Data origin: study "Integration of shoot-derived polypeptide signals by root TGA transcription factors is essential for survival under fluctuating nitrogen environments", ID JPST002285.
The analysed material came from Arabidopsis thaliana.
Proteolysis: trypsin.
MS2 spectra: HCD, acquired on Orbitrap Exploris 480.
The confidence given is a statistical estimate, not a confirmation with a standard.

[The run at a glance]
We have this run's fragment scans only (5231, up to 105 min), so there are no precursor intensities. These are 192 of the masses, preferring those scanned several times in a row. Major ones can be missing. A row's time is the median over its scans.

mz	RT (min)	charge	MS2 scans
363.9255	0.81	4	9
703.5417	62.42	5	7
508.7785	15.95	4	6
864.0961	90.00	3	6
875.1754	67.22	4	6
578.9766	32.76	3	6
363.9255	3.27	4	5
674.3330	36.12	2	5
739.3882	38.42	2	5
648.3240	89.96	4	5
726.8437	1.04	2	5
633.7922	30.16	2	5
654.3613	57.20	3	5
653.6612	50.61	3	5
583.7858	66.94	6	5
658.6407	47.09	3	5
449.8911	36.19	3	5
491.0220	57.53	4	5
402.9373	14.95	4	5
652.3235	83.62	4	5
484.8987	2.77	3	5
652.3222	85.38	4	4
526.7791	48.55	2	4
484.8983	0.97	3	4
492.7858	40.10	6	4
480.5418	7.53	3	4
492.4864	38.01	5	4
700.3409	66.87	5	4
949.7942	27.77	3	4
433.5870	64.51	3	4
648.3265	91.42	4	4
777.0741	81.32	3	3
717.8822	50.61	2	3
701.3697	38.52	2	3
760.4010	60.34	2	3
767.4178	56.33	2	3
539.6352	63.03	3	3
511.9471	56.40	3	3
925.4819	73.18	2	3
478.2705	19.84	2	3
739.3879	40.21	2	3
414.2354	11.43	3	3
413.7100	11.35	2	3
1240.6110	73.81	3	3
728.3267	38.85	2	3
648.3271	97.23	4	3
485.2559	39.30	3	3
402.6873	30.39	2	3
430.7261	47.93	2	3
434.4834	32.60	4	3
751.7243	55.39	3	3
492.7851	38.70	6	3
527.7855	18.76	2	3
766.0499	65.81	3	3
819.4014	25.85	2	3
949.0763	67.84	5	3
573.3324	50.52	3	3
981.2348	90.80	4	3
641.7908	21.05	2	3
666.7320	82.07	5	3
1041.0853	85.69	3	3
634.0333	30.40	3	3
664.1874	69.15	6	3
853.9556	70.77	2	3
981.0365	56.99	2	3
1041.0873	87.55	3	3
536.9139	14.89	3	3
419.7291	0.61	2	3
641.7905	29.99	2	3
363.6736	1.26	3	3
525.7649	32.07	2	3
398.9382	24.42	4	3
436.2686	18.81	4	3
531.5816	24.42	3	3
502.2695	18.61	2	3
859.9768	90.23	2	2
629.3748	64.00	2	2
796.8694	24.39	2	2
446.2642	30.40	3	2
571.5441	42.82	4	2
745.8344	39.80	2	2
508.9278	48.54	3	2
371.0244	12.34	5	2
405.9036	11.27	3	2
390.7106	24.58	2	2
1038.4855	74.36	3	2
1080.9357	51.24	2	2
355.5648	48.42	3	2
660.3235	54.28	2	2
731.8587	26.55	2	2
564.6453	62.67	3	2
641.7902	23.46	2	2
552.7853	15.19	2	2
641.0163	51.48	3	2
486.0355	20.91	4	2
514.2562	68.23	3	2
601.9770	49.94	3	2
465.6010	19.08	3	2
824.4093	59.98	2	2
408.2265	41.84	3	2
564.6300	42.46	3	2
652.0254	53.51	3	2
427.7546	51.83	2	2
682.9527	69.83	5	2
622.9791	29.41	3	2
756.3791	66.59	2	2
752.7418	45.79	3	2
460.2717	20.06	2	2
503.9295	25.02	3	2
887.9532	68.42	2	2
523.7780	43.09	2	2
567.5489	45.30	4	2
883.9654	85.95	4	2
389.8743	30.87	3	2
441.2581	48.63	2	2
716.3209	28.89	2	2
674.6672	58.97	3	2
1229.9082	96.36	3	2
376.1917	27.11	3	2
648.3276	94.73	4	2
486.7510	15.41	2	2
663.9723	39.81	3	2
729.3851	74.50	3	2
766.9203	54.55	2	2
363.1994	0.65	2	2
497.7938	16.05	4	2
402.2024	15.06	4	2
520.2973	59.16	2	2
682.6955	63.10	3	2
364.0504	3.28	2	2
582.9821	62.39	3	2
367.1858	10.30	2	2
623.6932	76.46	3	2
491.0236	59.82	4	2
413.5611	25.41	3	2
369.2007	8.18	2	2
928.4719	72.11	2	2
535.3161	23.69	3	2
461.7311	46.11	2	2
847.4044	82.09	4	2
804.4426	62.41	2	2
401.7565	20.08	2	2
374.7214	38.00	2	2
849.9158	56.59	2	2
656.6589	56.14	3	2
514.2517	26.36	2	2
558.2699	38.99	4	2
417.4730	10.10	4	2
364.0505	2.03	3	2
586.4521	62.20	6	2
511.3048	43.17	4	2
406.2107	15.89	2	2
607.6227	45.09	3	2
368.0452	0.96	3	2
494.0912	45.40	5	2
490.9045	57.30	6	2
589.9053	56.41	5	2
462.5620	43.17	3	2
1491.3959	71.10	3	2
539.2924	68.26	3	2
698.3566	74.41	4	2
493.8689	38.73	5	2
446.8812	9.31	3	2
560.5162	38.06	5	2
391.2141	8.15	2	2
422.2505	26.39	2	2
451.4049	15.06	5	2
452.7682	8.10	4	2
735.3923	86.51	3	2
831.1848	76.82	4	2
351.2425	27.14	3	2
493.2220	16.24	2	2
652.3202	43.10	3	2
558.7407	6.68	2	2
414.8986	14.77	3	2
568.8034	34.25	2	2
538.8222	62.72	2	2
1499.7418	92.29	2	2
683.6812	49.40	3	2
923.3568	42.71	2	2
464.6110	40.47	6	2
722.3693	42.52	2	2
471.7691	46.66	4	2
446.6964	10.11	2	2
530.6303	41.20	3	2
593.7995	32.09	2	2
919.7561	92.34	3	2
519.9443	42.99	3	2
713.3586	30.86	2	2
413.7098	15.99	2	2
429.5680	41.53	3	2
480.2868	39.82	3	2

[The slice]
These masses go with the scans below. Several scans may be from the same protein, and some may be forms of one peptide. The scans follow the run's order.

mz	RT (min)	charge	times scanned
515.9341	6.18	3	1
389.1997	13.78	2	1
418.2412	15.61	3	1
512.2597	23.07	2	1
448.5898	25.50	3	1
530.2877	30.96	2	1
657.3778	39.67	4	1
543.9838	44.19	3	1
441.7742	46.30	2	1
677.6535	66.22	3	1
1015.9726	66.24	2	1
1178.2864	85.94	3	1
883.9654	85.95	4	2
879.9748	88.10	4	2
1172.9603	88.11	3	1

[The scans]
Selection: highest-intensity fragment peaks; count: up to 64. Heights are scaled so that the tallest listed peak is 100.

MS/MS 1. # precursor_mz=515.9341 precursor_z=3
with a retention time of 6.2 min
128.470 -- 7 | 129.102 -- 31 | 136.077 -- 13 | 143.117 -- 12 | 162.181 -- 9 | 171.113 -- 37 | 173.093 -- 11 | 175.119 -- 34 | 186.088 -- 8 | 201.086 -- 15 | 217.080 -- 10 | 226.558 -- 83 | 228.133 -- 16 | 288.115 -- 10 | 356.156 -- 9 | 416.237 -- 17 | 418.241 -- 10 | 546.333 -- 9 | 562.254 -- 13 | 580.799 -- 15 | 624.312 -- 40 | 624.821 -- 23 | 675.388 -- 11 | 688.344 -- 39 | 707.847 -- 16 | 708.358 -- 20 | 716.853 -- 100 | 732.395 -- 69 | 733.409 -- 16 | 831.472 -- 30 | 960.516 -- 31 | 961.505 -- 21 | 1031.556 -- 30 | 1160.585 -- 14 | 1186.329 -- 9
Peaks accounted for: 175.119 is y1 +R | 418.241 is y3 +KD | 546.333 is y4 +K | 675.388 is y5 +E | 732.395 is y6 +G | 831.472 is y7 +V | 416.237 is y7++ | 960.516 is y8 +E | 1031.556 is y9 +A | 1160.585 is y10 +E | 580.799 is y10++ | 624.312 is y11++ +S | 688.344 is y13++ +GA | 716.853 is y14++ +G | 171.113 is b2 +IG | 228.133 is b3 +G | 707.847 is y14-H2O++ | 143.117 is a2 | 173.093 is int. EA-CO | 186.088 is int. GGA | 201.086 is int. EA | 217.080 is int. SE
Proposed sequence: IGGASEAEVGEKKDR [0.99]

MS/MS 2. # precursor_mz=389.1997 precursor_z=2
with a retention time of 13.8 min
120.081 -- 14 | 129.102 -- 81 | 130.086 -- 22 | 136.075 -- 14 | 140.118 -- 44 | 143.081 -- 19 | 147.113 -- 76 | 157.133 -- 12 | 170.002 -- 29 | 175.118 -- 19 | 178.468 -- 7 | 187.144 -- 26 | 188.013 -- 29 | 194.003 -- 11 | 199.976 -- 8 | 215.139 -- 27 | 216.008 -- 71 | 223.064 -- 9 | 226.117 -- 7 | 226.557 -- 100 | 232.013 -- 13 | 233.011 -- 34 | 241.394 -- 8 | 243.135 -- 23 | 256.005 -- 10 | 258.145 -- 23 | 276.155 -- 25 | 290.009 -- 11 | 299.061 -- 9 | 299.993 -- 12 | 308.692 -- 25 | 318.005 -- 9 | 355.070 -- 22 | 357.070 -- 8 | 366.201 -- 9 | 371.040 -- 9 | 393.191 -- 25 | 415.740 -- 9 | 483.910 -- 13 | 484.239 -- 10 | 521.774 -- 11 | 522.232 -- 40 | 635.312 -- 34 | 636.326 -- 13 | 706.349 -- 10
Peaks accounted for: 175.118 is y1 +R | 393.191 is y3 +SM | 522.232 is y4 +E | 635.312 is y5 +L | 706.349 is y6 +A | 143.081 is b2 +AA
Proposed sequence: AALESMR [0.90]

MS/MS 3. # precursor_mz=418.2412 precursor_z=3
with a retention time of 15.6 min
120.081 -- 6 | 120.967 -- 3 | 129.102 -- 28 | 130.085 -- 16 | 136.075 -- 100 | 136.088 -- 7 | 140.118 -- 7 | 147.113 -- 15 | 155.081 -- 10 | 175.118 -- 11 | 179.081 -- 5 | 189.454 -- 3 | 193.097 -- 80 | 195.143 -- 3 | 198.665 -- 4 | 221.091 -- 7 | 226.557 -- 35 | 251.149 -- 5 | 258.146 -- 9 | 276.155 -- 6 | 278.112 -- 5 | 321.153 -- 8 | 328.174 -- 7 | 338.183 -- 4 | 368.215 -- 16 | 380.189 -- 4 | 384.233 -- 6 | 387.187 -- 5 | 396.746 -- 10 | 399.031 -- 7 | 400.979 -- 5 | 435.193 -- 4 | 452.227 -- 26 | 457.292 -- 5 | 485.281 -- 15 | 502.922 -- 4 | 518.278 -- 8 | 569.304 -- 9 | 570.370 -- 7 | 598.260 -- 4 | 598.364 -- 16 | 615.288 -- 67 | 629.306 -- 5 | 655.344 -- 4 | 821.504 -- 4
Peaks accounted for: 147.113 is y1 +K | 276.155 is y2 +E | 518.278 is y4 +LE | 655.344 is y5 +H | 328.174 is y5++ | 384.233 is b3 +RLN | 485.281 is b4 +T | 598.364 is b5 +I | 368.215 is b6++ +H | 129.102 is y1-H2O | 130.085 is y1-NH3 | 258.146 is y2-H2O | 387.187 is y3-H2O | 570.370 is a5 | 380.189 is int. HLE
Proposed sequence: RLNTIHLEEK [0.90]

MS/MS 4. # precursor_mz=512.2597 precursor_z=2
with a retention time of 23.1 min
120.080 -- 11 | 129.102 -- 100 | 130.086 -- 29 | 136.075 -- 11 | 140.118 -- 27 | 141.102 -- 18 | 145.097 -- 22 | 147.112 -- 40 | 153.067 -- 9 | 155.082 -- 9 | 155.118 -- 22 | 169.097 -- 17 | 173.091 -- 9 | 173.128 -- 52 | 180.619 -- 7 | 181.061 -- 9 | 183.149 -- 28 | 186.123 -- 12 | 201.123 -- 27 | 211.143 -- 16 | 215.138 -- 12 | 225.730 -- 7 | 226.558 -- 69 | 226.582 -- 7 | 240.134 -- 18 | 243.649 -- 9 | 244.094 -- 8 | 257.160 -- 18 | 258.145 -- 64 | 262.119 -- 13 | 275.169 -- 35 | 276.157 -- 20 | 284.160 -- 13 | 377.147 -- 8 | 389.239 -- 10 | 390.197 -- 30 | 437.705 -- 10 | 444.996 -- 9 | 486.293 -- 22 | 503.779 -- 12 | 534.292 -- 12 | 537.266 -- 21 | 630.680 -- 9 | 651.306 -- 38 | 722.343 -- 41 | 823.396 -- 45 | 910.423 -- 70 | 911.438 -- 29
Peaks accounted for: 147.112 is y1 +K | 275.169 is y2 +Q | 390.197 is y3 +D | 537.266 is y4 +F | 651.306 is y5 +N | 722.343 is y6 +A | 823.396 is y7 +T | 910.423 is y8 +S | 201.123 is b2 +LS | 129.102 is y1-H2O | 130.086 is y1-NH3 | 257.160 is y2-H2O | 258.145 is y2-NH3 | 284.160 is b3-H2O | 173.128 is a2 | 145.097 is int. TA-CO | 155.082 is int. TA-H2O | 173.091 is int. TA | 244.094 is int. DQ | 262.119 is int. NF | 377.147 is int. NFD | 120.080 is imm(F)
Proposed sequence: LSTANFDQK [0.99]

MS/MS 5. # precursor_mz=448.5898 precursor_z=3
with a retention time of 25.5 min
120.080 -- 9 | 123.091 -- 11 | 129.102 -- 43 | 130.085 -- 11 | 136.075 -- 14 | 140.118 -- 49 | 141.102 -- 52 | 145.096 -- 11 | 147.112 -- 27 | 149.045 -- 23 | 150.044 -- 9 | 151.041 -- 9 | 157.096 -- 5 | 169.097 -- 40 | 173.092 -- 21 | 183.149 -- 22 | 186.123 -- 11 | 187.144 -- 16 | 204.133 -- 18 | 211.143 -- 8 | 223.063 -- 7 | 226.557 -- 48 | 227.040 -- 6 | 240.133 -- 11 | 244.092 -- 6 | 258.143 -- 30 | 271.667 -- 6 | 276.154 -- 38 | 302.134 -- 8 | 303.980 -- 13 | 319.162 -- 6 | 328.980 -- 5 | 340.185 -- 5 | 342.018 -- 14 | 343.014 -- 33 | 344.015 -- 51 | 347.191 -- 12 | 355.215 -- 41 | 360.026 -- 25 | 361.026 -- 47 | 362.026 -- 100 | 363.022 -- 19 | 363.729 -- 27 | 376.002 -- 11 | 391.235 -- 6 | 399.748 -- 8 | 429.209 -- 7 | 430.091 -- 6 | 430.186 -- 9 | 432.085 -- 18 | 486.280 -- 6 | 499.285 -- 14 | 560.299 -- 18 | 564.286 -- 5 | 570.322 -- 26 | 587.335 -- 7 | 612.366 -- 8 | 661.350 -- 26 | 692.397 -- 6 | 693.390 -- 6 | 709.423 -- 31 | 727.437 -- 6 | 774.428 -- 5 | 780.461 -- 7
Peaks accounted for: 147.112 is y1 +K | 204.133 is y2 +G | 319.162 is y3 +D | 560.299 is y5 +IQ | 661.350 is y6 +T | 774.428 is y7 +I | 157.096 is b2 +VG | 570.322 is b6 | 130.085 is y1-NH3 | 186.123 is y2-H2O | 302.134 is y3-NH3 | 429.209 is y4-H2O | 430.186 is y4-NH3 | 129.102 is a2
Proposed sequence: VGKEGVITIQDGK [0.99]

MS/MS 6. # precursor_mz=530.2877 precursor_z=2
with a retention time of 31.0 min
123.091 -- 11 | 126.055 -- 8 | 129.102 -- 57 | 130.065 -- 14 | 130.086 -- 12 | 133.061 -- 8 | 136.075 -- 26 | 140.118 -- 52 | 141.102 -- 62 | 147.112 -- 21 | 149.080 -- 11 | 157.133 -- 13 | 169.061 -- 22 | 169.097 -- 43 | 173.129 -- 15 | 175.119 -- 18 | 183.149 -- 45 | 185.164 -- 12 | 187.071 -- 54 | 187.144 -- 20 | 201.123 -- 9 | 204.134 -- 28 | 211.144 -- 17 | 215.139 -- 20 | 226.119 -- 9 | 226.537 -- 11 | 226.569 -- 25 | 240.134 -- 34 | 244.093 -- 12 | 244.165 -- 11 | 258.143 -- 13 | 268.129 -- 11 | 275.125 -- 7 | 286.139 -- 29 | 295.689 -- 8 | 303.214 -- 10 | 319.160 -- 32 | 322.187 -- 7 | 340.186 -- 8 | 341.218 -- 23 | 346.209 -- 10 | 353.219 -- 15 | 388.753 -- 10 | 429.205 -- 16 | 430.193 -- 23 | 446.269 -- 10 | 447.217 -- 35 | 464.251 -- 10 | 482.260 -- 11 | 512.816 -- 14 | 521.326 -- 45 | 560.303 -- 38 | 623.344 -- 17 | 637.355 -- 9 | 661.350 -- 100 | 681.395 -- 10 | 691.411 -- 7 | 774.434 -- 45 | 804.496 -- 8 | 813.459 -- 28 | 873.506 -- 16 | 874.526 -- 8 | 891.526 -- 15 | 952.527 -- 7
Against scan 5, the neutral mass is about 284.19 Da lighter. Recurring here: scan 5's y1, y2, y3, y5, y6 and y7. Moved by the same mass: that scan's b6 to 286.139 (b3 here).
Peaks accounted for: 147.112 is y1 +K | 204.134 is y2 +G | 319.160 is y3 +D | 447.217 is y4 +Q | 560.303 is y5 +I | 661.350 is y6 +T | 774.434 is y7 +I | 873.506 is y8 +V | 187.071 is b2 +EG | 286.139 is b3 +V | 129.102 is y1-H2O | 130.086 is y1-NH3 | 429.205 is y4-H2O | 430.193 is y4-NH3 | 169.061 is b2-H2O | 268.129 is b3-H2O | 482.260 is b5-H2O | 258.143 is a3
Proposed sequence: EGVITIQDGK [0.99]

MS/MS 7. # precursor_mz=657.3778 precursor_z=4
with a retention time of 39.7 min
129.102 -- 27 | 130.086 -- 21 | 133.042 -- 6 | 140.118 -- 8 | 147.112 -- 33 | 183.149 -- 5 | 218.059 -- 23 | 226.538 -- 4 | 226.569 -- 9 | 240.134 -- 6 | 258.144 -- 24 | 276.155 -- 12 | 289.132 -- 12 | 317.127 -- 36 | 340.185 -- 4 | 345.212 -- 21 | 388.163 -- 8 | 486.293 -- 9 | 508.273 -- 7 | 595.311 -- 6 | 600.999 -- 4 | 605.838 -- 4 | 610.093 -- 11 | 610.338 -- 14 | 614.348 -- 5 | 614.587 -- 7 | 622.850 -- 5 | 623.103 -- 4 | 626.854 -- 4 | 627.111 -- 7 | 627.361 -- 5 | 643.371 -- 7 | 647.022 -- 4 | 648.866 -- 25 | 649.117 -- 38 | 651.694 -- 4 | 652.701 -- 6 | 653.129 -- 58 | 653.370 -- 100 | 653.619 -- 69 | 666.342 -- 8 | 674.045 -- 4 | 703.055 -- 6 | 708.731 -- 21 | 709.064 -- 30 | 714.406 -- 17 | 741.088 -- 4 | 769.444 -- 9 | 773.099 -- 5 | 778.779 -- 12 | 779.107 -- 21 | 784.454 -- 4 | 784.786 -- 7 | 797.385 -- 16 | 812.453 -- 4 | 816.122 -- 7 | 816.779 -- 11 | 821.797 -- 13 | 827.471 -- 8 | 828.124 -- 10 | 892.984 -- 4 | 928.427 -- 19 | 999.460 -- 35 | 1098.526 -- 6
Peaks accounted for: -
Proposed sequence: none found
Several fragments fit a peptide of similar m/z: C[Carbamidomethyl]GVAMMASYPTK, 2+, precursor 658.30. Ions: 147.112 is y1 | 218.059 is b2 | 317.127 is b3 | 345.212 is y3 | 388.163 is b4 | 508.273 is y4 | 595.311 is y5 | 666.342 is y6 | 797.385 is y7 | 928.427 is y8 | 999.460 is y9 | 1098.526 is y10

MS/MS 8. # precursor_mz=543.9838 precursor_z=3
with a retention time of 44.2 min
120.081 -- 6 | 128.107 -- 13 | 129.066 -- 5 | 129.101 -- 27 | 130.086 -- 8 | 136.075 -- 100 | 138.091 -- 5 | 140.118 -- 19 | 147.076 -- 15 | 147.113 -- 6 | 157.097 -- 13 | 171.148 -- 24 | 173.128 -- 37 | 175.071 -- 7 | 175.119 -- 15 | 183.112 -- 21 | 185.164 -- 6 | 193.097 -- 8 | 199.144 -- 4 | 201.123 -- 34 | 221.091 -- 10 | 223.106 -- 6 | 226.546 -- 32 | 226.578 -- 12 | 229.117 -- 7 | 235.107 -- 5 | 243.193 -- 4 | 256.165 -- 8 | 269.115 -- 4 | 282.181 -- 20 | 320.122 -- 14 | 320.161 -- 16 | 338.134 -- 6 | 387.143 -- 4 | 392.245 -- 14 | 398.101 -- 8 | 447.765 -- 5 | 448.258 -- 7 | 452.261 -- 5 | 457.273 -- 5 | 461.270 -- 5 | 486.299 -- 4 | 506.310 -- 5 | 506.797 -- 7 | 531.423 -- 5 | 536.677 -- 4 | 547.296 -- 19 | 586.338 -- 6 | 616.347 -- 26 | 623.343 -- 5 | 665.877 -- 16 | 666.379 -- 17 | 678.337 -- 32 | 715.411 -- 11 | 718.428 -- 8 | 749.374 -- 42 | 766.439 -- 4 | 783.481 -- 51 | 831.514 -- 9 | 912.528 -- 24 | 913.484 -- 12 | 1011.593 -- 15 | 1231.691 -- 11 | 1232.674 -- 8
Peaks accounted for: 175.119 is y1 +R | 783.481 is y7 | 392.245 is y7++ | 912.528 is y8 +E | 1011.593 is y9 +V | 1231.691 is y11 +GY | 616.347 is y11++ | 665.877 is y12++ +V | 715.411 is y13++ +V | 201.123 is b2 +VT | 447.765 is y8-H2O++ | 448.258 is y8-NH3++ | 183.112 is b2-H2O | 282.181 is b3-H2O | 173.128 is a2 | 129.101 is int. VG-CO | 157.097 is int. VG | 171.148 is int. VV-CO | 193.097 is int. GY-CO | 199.144 is int. VV | 221.091 is int. GY | 229.117 is int. VE | 256.165 is int. VVG | 320.161 is int. VGY | 136.075 is imm(Y) | 666.379 is y12++ iso1
Proposed sequence: VTVVGYVEPNKVVAR [0.99]

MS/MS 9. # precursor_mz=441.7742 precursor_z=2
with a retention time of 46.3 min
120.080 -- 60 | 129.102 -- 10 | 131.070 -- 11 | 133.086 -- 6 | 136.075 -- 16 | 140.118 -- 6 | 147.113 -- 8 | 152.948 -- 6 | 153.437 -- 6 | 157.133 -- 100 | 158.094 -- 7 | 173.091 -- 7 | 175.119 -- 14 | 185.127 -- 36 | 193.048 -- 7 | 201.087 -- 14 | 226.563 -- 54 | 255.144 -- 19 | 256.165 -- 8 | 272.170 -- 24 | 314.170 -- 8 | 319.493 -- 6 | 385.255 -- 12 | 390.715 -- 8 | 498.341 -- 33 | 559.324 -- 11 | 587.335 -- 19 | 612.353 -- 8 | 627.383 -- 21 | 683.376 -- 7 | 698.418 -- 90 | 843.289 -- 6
Peaks accounted for: 175.119 is y1 +R | 272.170 is y2 +P | 385.255 is y3 +I | 498.341 is y4 +L | 627.383 is y5 +E | 698.418 is y6 +A | 185.127 is b2 +AI | 256.165 is b3 +A | 158.094 is y1-NH3 | 255.144 is y2-NH3 | 157.133 is a2 | 173.091 is int. AE-CO | 201.087 is int. AE | 314.170 is int. IAE
Proposed sequence: AIAELIPR [0.99]

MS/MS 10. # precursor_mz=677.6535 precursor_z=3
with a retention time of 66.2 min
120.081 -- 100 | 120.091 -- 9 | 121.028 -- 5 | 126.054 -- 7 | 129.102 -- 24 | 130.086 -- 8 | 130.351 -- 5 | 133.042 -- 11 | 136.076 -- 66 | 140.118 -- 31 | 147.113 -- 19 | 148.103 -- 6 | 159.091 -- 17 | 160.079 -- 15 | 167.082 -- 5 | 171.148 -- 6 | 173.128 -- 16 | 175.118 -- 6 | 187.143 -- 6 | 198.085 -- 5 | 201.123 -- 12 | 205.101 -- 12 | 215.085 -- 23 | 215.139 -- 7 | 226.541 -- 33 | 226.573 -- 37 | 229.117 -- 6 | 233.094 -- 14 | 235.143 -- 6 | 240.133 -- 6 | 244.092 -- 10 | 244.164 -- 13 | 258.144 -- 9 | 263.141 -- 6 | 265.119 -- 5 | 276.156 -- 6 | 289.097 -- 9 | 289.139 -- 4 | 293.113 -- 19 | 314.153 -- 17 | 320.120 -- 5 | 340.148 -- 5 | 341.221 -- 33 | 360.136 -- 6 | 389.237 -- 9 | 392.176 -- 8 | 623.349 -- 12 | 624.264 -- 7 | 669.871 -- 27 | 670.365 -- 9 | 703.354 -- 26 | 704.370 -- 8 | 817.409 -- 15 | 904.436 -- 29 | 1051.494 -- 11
Peaks accounted for: 147.113 is y1 +K | 276.156 is y2 +E | 389.237 is y3 +I | 703.354 is y6 +GQE | 817.409 is y7 +N | 904.436 is y8 +S | 1051.494 is y9 +F | 233.094 is b2 +MT | 624.264 is b5 +VYE | 129.102 is y1-H2O | 130.086 is y1-NH3 | 258.144 is y2-H2O | 215.085 is b2-H2O | 314.153 is b3-H2O | 205.101 is a2 | 173.128 is int. TV-CO | 201.123 is int. TV | 229.117 is int. LD | 244.092 is int. DQ | 265.119 is int. YE-CO | 293.113 is int. YE | 120.081 is imm(F) | 136.076 is imm(Y)
Proposed sequence: MTVYELDQFSNGQEIEK [0.99]

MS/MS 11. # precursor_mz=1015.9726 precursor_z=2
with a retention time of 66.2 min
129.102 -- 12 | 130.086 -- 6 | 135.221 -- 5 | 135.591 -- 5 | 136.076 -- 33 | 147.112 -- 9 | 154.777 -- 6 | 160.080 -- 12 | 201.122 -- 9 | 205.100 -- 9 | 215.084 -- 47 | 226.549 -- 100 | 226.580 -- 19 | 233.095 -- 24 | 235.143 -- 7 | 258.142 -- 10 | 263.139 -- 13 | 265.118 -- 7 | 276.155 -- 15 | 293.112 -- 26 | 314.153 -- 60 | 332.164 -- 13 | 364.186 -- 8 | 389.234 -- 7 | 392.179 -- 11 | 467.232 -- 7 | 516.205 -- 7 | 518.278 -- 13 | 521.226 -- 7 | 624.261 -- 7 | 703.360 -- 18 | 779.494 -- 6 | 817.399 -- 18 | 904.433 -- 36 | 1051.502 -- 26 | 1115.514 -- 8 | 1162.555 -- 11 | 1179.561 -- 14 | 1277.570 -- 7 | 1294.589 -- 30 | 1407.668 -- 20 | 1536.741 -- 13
Same neutral mass as scan 10, in a different charge state and at about the same time. Recurring here: that scan's b5, y1, y2, y3, y6, y7, y8 and y9.
Peaks accounted for: 147.112 is y1 +K | 276.155 is y2 +E | 389.234 is y3 +I | 518.278 is y4 +E | 703.360 is y6 +GQ | 817.399 is y7 +N | 904.433 is y8 +S | 1051.502 is y9 +F | 1179.561 is y10 +Q | 1294.589 is y11 +D | 1407.668 is y12 +L | 233.095 is b2 +MT | 332.164 is b3 +V | 624.261 is b5 +YE | 129.102 is y1-H2O | 130.086 is y1-NH3 | 258.142 is y2-H2O | 1277.570 is y11-NH3 | 215.084 is b2-H2O | 314.153 is b3-H2O | 205.100 is a2 | 201.122 is int. TV | 235.143 is int. VY-CO | 263.139 is int. VY | 265.118 is int. YE-CO | 293.112 is int. YE | 364.186 is int. TVY | 392.179 is int. VYE | 521.226 is int. YELD | 136.076 is imm(Y)
Proposed sequence: MTVYELDQFSNGQEIEK [0.99]

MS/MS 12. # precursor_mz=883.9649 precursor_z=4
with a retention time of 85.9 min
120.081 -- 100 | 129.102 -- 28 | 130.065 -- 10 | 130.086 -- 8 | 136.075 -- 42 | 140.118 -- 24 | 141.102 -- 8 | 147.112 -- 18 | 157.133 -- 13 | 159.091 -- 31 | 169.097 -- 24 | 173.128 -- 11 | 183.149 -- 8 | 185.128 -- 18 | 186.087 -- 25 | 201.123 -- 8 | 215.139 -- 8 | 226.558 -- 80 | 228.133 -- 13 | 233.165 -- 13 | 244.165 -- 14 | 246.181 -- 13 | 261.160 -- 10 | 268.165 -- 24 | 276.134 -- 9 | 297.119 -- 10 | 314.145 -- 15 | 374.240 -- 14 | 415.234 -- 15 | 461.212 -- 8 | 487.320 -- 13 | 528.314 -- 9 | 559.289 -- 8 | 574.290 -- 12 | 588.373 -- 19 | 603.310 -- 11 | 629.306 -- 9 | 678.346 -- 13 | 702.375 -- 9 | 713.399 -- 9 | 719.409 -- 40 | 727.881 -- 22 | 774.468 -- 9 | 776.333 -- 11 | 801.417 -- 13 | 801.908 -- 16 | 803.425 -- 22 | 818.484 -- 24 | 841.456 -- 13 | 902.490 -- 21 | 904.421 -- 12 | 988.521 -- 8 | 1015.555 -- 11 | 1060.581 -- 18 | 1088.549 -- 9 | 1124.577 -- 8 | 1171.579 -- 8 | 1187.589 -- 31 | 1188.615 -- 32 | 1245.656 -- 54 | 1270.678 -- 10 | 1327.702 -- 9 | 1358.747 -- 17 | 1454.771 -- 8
Peaks accounted for: 147.112 is y1 +K | 246.181 is y2 +V | 374.240 is y3 +Q | 487.320 is y4 +L | 244.165 is y4++ | 588.373 is y5 +T | 719.409 is y6 +M | 818.484 is y7 +V | 1060.581 is y9 +NQ | 1245.656 is y12 +GGA | 1358.747 is y13 +I | 185.128 is b2 +AL | 559.289 is b5 +VQM[Oxidation] | 776.333 is b7 +GC[Carbamidomethyl] | 904.421 is b8 +K | 1187.589 is b11 +PSV | 678.346 is b13++ +PA | 1454.771 is b14 +V | 727.881 is b14++ | 801.417 is b15++ +F | 129.102 is y1-H2O | 130.086 is y1-NH3 | 702.375 is y6-NH3 | 157.133 is a2 | 141.102 is int. PA-CO | 169.097 is int. PA | 186.087 is int. GQ | 215.139 is int. TL | 228.133 is int. VQ | 233.165 is int. FI-CO | 261.160 is int. FI | 268.165 is int. VPA | 276.134 is int. QF | 314.145 is int. GQQ | 415.234 is int. PAVF | 461.212 is int. GQQF | 528.314 is int. PAVFI | 120.081 is imm(F)
Proposed sequence: ALVQM[Oxidation]GC[Carbamidomethyl]KPSVPAVFIGQQFIGGANQVMTLQVK [0.99]

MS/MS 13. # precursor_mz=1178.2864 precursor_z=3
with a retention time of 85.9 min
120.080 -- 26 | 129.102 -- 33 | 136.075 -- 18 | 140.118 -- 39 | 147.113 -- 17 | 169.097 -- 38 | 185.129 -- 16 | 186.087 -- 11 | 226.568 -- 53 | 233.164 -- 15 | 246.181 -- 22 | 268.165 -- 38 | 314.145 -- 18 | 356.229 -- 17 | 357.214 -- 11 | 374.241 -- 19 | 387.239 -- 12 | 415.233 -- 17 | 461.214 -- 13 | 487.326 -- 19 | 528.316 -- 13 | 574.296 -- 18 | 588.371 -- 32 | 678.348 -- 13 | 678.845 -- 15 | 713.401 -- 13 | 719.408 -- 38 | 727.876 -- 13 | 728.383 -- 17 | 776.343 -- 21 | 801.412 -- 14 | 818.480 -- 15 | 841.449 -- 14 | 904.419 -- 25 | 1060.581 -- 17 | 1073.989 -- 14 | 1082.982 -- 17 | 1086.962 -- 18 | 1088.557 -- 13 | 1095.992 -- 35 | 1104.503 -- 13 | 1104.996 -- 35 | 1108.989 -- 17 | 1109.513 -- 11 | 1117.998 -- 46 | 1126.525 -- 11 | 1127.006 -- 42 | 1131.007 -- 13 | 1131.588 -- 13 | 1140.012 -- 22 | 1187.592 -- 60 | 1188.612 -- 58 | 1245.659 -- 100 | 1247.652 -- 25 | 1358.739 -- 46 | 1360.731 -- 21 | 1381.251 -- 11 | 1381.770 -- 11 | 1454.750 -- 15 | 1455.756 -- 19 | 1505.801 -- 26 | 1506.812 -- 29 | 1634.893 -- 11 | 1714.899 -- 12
Same neutral mass as scan 12, at another charge and at about the same time. The peaks in common include scan 12's y3, y4, y5, y6, y7, y9, y12 and y13.
Peaks accounted for: 147.113 is y1 +K | 246.181 is y2 +V | 374.241 is y3 +Q | 487.326 is y4 +L | 588.371 is y5 +T | 719.408 is y6 +M | 818.480 is y7 +V | 1060.581 is y9 +NQ | 1245.659 is y12 +GGA | 1358.739 is y13 +I | 1505.801 is y14 +F | 185.129 is b2 +AL | 776.343 is b7 | 1187.592 is b11 | 678.348 is b13++ +PA | 1454.750 is b14 +V | 727.876 is b14++ | 801.412 is b15++ +F | 1714.899 is b16 +I | 129.102 is y1-H2O | 356.229 is y3-H2O | 357.214 is y3-NH3 | 186.087 is int. GGA | 268.165 is int. VPA | 314.145 is int. GQQ | 415.233 is int. PAVF | 461.214 is int. GQQF | 528.316 is int. PAVFI | 120.080 is imm(F) | 678.845 is b13++ iso1 | 728.383 is b14++ iso1 | 1455.756 is b14 iso1 | 1506.812 is y14 iso1
Proposed sequence: ALVQM[Oxidation]GC[Carbamidomethyl]KPSVPAVFIGQQFIGGANQVMTLQVK [0.99]

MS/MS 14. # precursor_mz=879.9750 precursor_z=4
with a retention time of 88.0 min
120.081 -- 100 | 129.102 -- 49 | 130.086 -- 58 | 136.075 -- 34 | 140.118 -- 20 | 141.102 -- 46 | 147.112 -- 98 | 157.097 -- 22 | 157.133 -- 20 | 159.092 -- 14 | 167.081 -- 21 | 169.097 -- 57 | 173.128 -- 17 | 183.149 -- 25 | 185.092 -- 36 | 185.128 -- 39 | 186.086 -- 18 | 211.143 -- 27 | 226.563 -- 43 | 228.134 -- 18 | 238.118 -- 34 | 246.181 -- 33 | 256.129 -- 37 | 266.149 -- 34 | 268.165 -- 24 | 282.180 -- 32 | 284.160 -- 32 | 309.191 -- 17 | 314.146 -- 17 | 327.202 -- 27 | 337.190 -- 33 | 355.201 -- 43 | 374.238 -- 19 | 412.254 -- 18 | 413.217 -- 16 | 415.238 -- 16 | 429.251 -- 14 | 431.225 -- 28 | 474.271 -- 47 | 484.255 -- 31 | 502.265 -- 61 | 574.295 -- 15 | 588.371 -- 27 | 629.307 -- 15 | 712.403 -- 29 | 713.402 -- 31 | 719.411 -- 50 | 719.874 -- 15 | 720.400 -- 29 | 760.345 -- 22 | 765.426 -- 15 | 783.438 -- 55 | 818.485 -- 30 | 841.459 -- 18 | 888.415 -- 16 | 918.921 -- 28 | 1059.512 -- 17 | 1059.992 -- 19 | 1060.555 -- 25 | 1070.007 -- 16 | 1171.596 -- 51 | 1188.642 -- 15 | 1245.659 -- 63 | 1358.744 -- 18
Against scan 12, this peptide measures about 15.96 Da lighter. The peaks in common include scan 12's y1, y2, y3, y5, y6, y7, y12 and y13.
Peaks accounted for: 147.112 is y1 +K | 246.181 is y2 +V | 374.238 is y3 +Q | 588.371 is y5 +TL | 719.411 is y6 +M | 818.485 is y7 +V | 1188.642 is y11 | 1245.659 is y12 +G | 1358.744 is y13 +I | 185.128 is b2 +AL | 412.254 is b4 +VQ | 760.345 is b7 +MGC[Carbamidomethyl] | 1171.596 is b11 | 719.874 is b14++ +PAV | 129.102 is y1-H2O | 130.086 is y1-NH3 | 157.133 is a2 | 186.086 is int. GGA | 228.134 is int. IGG | 266.149 is int. PSV-H2O | 268.165 is int. VPA | 284.160 is int. PSV | 314.146 is int. GQQ | 120.081 is imm(F)
Proposed sequence: ALVQMGC[Carbamidomethyl]KPSVPAVFIGQQFIGGANQVMTLQVK [0.90]

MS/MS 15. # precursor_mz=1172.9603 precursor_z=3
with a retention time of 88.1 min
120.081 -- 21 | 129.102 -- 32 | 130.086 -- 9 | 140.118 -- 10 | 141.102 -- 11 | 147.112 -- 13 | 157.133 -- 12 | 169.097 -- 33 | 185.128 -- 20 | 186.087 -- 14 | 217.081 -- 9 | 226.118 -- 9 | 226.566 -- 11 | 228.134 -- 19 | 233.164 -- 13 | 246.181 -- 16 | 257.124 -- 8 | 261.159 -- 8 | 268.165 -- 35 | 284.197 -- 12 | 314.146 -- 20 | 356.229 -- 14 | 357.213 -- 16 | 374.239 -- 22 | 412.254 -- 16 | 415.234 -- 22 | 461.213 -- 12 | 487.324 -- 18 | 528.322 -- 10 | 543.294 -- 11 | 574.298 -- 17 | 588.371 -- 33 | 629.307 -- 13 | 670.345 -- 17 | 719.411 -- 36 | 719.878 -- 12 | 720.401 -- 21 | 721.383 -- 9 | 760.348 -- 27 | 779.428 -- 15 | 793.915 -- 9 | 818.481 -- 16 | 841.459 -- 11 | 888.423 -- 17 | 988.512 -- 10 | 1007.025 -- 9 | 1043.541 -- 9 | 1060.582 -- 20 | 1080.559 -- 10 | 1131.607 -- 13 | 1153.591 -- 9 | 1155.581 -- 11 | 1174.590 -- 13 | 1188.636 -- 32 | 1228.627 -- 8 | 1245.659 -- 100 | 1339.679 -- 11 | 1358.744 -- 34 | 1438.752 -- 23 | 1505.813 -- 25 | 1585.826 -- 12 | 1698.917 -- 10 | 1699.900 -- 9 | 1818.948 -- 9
The same neutral mass as scan 14, in a different charge state and at about the same time. The peaks in common include scan 14's y2, y3, y5, y6, y7, y11, y12 and y13.
Peaks accounted for: 147.112 is y1 +K | 246.181 is y2 +V | 374.239 is y3 +Q | 487.324 is y4 +L | 588.371 is y5 +T | 719.411 is y6 +M | 818.481 is y7 +V | 1060.582 is y9 +NQ | 1131.607 is y10 +A | 1188.636 is y11 +G | 1245.659 is y12 +G | 1358.744 is y13 +I | 1505.813 is y14 +F | 1818.948 is y17 +GQQ | 185.128 is b2 +AL | 284.197 is b3 +V | 412.254 is b4 +Q | 543.294 is b5 +M | 760.348 is b7 +GC[Carbamidomethyl] | 1339.679 is b13 | 670.345 is b13++ | 1438.752 is b14 +V | 719.878 is b14++ | 1585.826 is b15 +F | 1698.917 is b16 +I | 129.102 is y1-H2O | 130.086 is y1-NH3 | 356.229 is y3-H2O | 357.213 is y3-NH3 | 1228.627 is y12-NH3 | 1153.591 is b11-H2O | 157.133 is a2 | 141.102 is int. PA-CO | 169.097 is int. PA | 186.087 is int. GQ | 228.134 is int. VQ | 233.164 is int. FI-CO | 257.124 is int. QQ | 261.159 is int. FI | 268.165 is int. VPA | 314.146 is int. GQQ | 415.234 is int. PAVF | 461.213 is int. GQQF | 120.081 is imm(F)
Proposed sequence: ALVQMGC[Carbamidomethyl]KPSVPAVFIGQQFIGGANQVMTLQVK [0.99]

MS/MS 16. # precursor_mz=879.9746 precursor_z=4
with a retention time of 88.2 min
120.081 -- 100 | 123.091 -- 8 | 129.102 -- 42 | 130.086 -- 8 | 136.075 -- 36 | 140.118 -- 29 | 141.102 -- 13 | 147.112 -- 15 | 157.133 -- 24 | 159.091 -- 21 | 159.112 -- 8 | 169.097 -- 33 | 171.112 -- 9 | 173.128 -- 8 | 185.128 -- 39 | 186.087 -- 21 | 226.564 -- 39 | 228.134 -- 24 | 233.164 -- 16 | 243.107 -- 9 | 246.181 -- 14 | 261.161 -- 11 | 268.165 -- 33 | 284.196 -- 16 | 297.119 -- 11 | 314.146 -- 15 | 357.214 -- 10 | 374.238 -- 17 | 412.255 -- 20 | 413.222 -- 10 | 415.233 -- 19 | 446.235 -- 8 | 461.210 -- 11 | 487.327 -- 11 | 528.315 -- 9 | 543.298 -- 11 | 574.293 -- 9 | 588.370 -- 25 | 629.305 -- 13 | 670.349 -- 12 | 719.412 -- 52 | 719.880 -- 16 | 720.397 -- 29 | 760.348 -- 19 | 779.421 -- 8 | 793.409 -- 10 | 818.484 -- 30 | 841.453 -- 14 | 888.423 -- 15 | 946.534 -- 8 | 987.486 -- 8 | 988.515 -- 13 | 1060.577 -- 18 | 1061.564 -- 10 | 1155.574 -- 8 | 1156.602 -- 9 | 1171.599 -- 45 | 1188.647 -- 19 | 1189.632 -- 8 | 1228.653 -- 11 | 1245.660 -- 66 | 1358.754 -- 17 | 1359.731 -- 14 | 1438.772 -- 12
The same precursor as scan 14 and at about the same time. Recurring here: that scan's y2, y3, y5, y6, y7, y11, y12 and y13.
Peaks accounted for: 147.112 is y1 +K | 246.181 is y2 +V | 374.238 is y3 +Q | 487.327 is y4 +L | 588.370 is y5 +T | 719.412 is y6 +M | 818.484 is y7 +V | 946.534 is y8 +Q | 1060.577 is y9 +N | 1188.647 is y11 +GA | 1245.660 is y12 +G | 1358.754 is y13 +I | 185.128 is b2 +AL | 284.196 is b3 +V | 412.255 is b4 +Q | 543.298 is b5 +M | 760.348 is b7 +GC[Carbamidomethyl] | 1171.599 is b11 | 670.349 is b13++ +PA | 1438.772 is b14 +V | 719.880 is b14++ | 793.409 is b15++ +F | 129.102 is y1-H2O | 130.086 is y1-NH3 | 357.214 is y3-NH3 | 1228.653 is y12-NH3 | 841.453 is b16-NH3++ | 1156.602 is b22-NH3++ | 157.133 is a2 | 141.102 is int. PA-CO | 169.097 is int. PA | 171.112 is int. AV | 186.087 is int. GQ | 228.134 is int. VQ | 233.164 is int. FI-CO | 243.107 is int. NQ | 261.161 is int. FI | 268.165 is int. VPA | 314.146 is int. GQQ | 415.233 is int. PAVF | 528.315 is int. PAVFI | 120.081 is imm(F)
Proposed sequence: ALVQMGC[Carbamidomethyl]KPSVPAVFIGQQFIGGANQVMTLQVK [0.90]

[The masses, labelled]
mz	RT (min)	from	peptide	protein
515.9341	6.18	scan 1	IGGASEAEVGEKKDR	CPN60
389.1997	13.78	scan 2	AALESMR	RPN1A
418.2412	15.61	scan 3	RLNTIHLEEK	At2g20760
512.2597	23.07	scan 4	LSTANFDQK	At2g33210
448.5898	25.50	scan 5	VGKEGVITIQDGK	CPN60 (or a close relative)
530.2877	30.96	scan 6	EGVITIQDGK	CPN60 (or a close relative)
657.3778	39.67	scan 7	unlabelled	-
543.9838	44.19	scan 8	VTVVGYVEPNKVVAR	HIPP25
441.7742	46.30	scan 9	AIAELIPR	At2g20760 (or a close relative)
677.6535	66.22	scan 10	MTVYELDQFSNGQEIEK	GRXS6
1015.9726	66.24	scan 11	MTVYELDQFSNGQEIEK	GRXS6
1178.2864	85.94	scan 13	ALVQM[Oxidation]GC[Carbamidomethyl]KPSVPAVFIGQQFIGGANQVMTLQVK	GRXS6
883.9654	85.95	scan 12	ALVQM[Oxidation]GC[Carbamidomethyl]KPSVPAVFIGQQFIGGANQVMTLQVK	GRXS6
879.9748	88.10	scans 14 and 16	ALVQMGC[Carbamidomethyl]KPSVPAVFIGQQFIGGANQVMTLQVK	GRXS6
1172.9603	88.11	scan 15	ALVQMGC[Carbamidomethyl]KPSVPAVFIGQQFIGGANQVMTLQVK	GRXS6

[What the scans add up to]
- Scans 1, 5 and 6: 3 peptides of Chaperonin CPN60, mitochondrial (CPN60, P29197). These scans cover residues 199-211 and 411-425 of its 577 residues. 2 of the peptides could also come from a close relative.
- Scans 3 and 9: 2 peptides of Clathrin light chain 1 (At2g20760, Q9SKU1). These scans cover residues 116-125 and 187-194 of its 338 residues. 1 of the peptides could also come from a close relative.
- Scans 10, 11, 12, 13, 14, 15 and 16: 2 peptides of Monothiol glutaredoxin-S6 (GRXS6, Q9LYC8). These scans cover residues 38-87 of its 102 residues.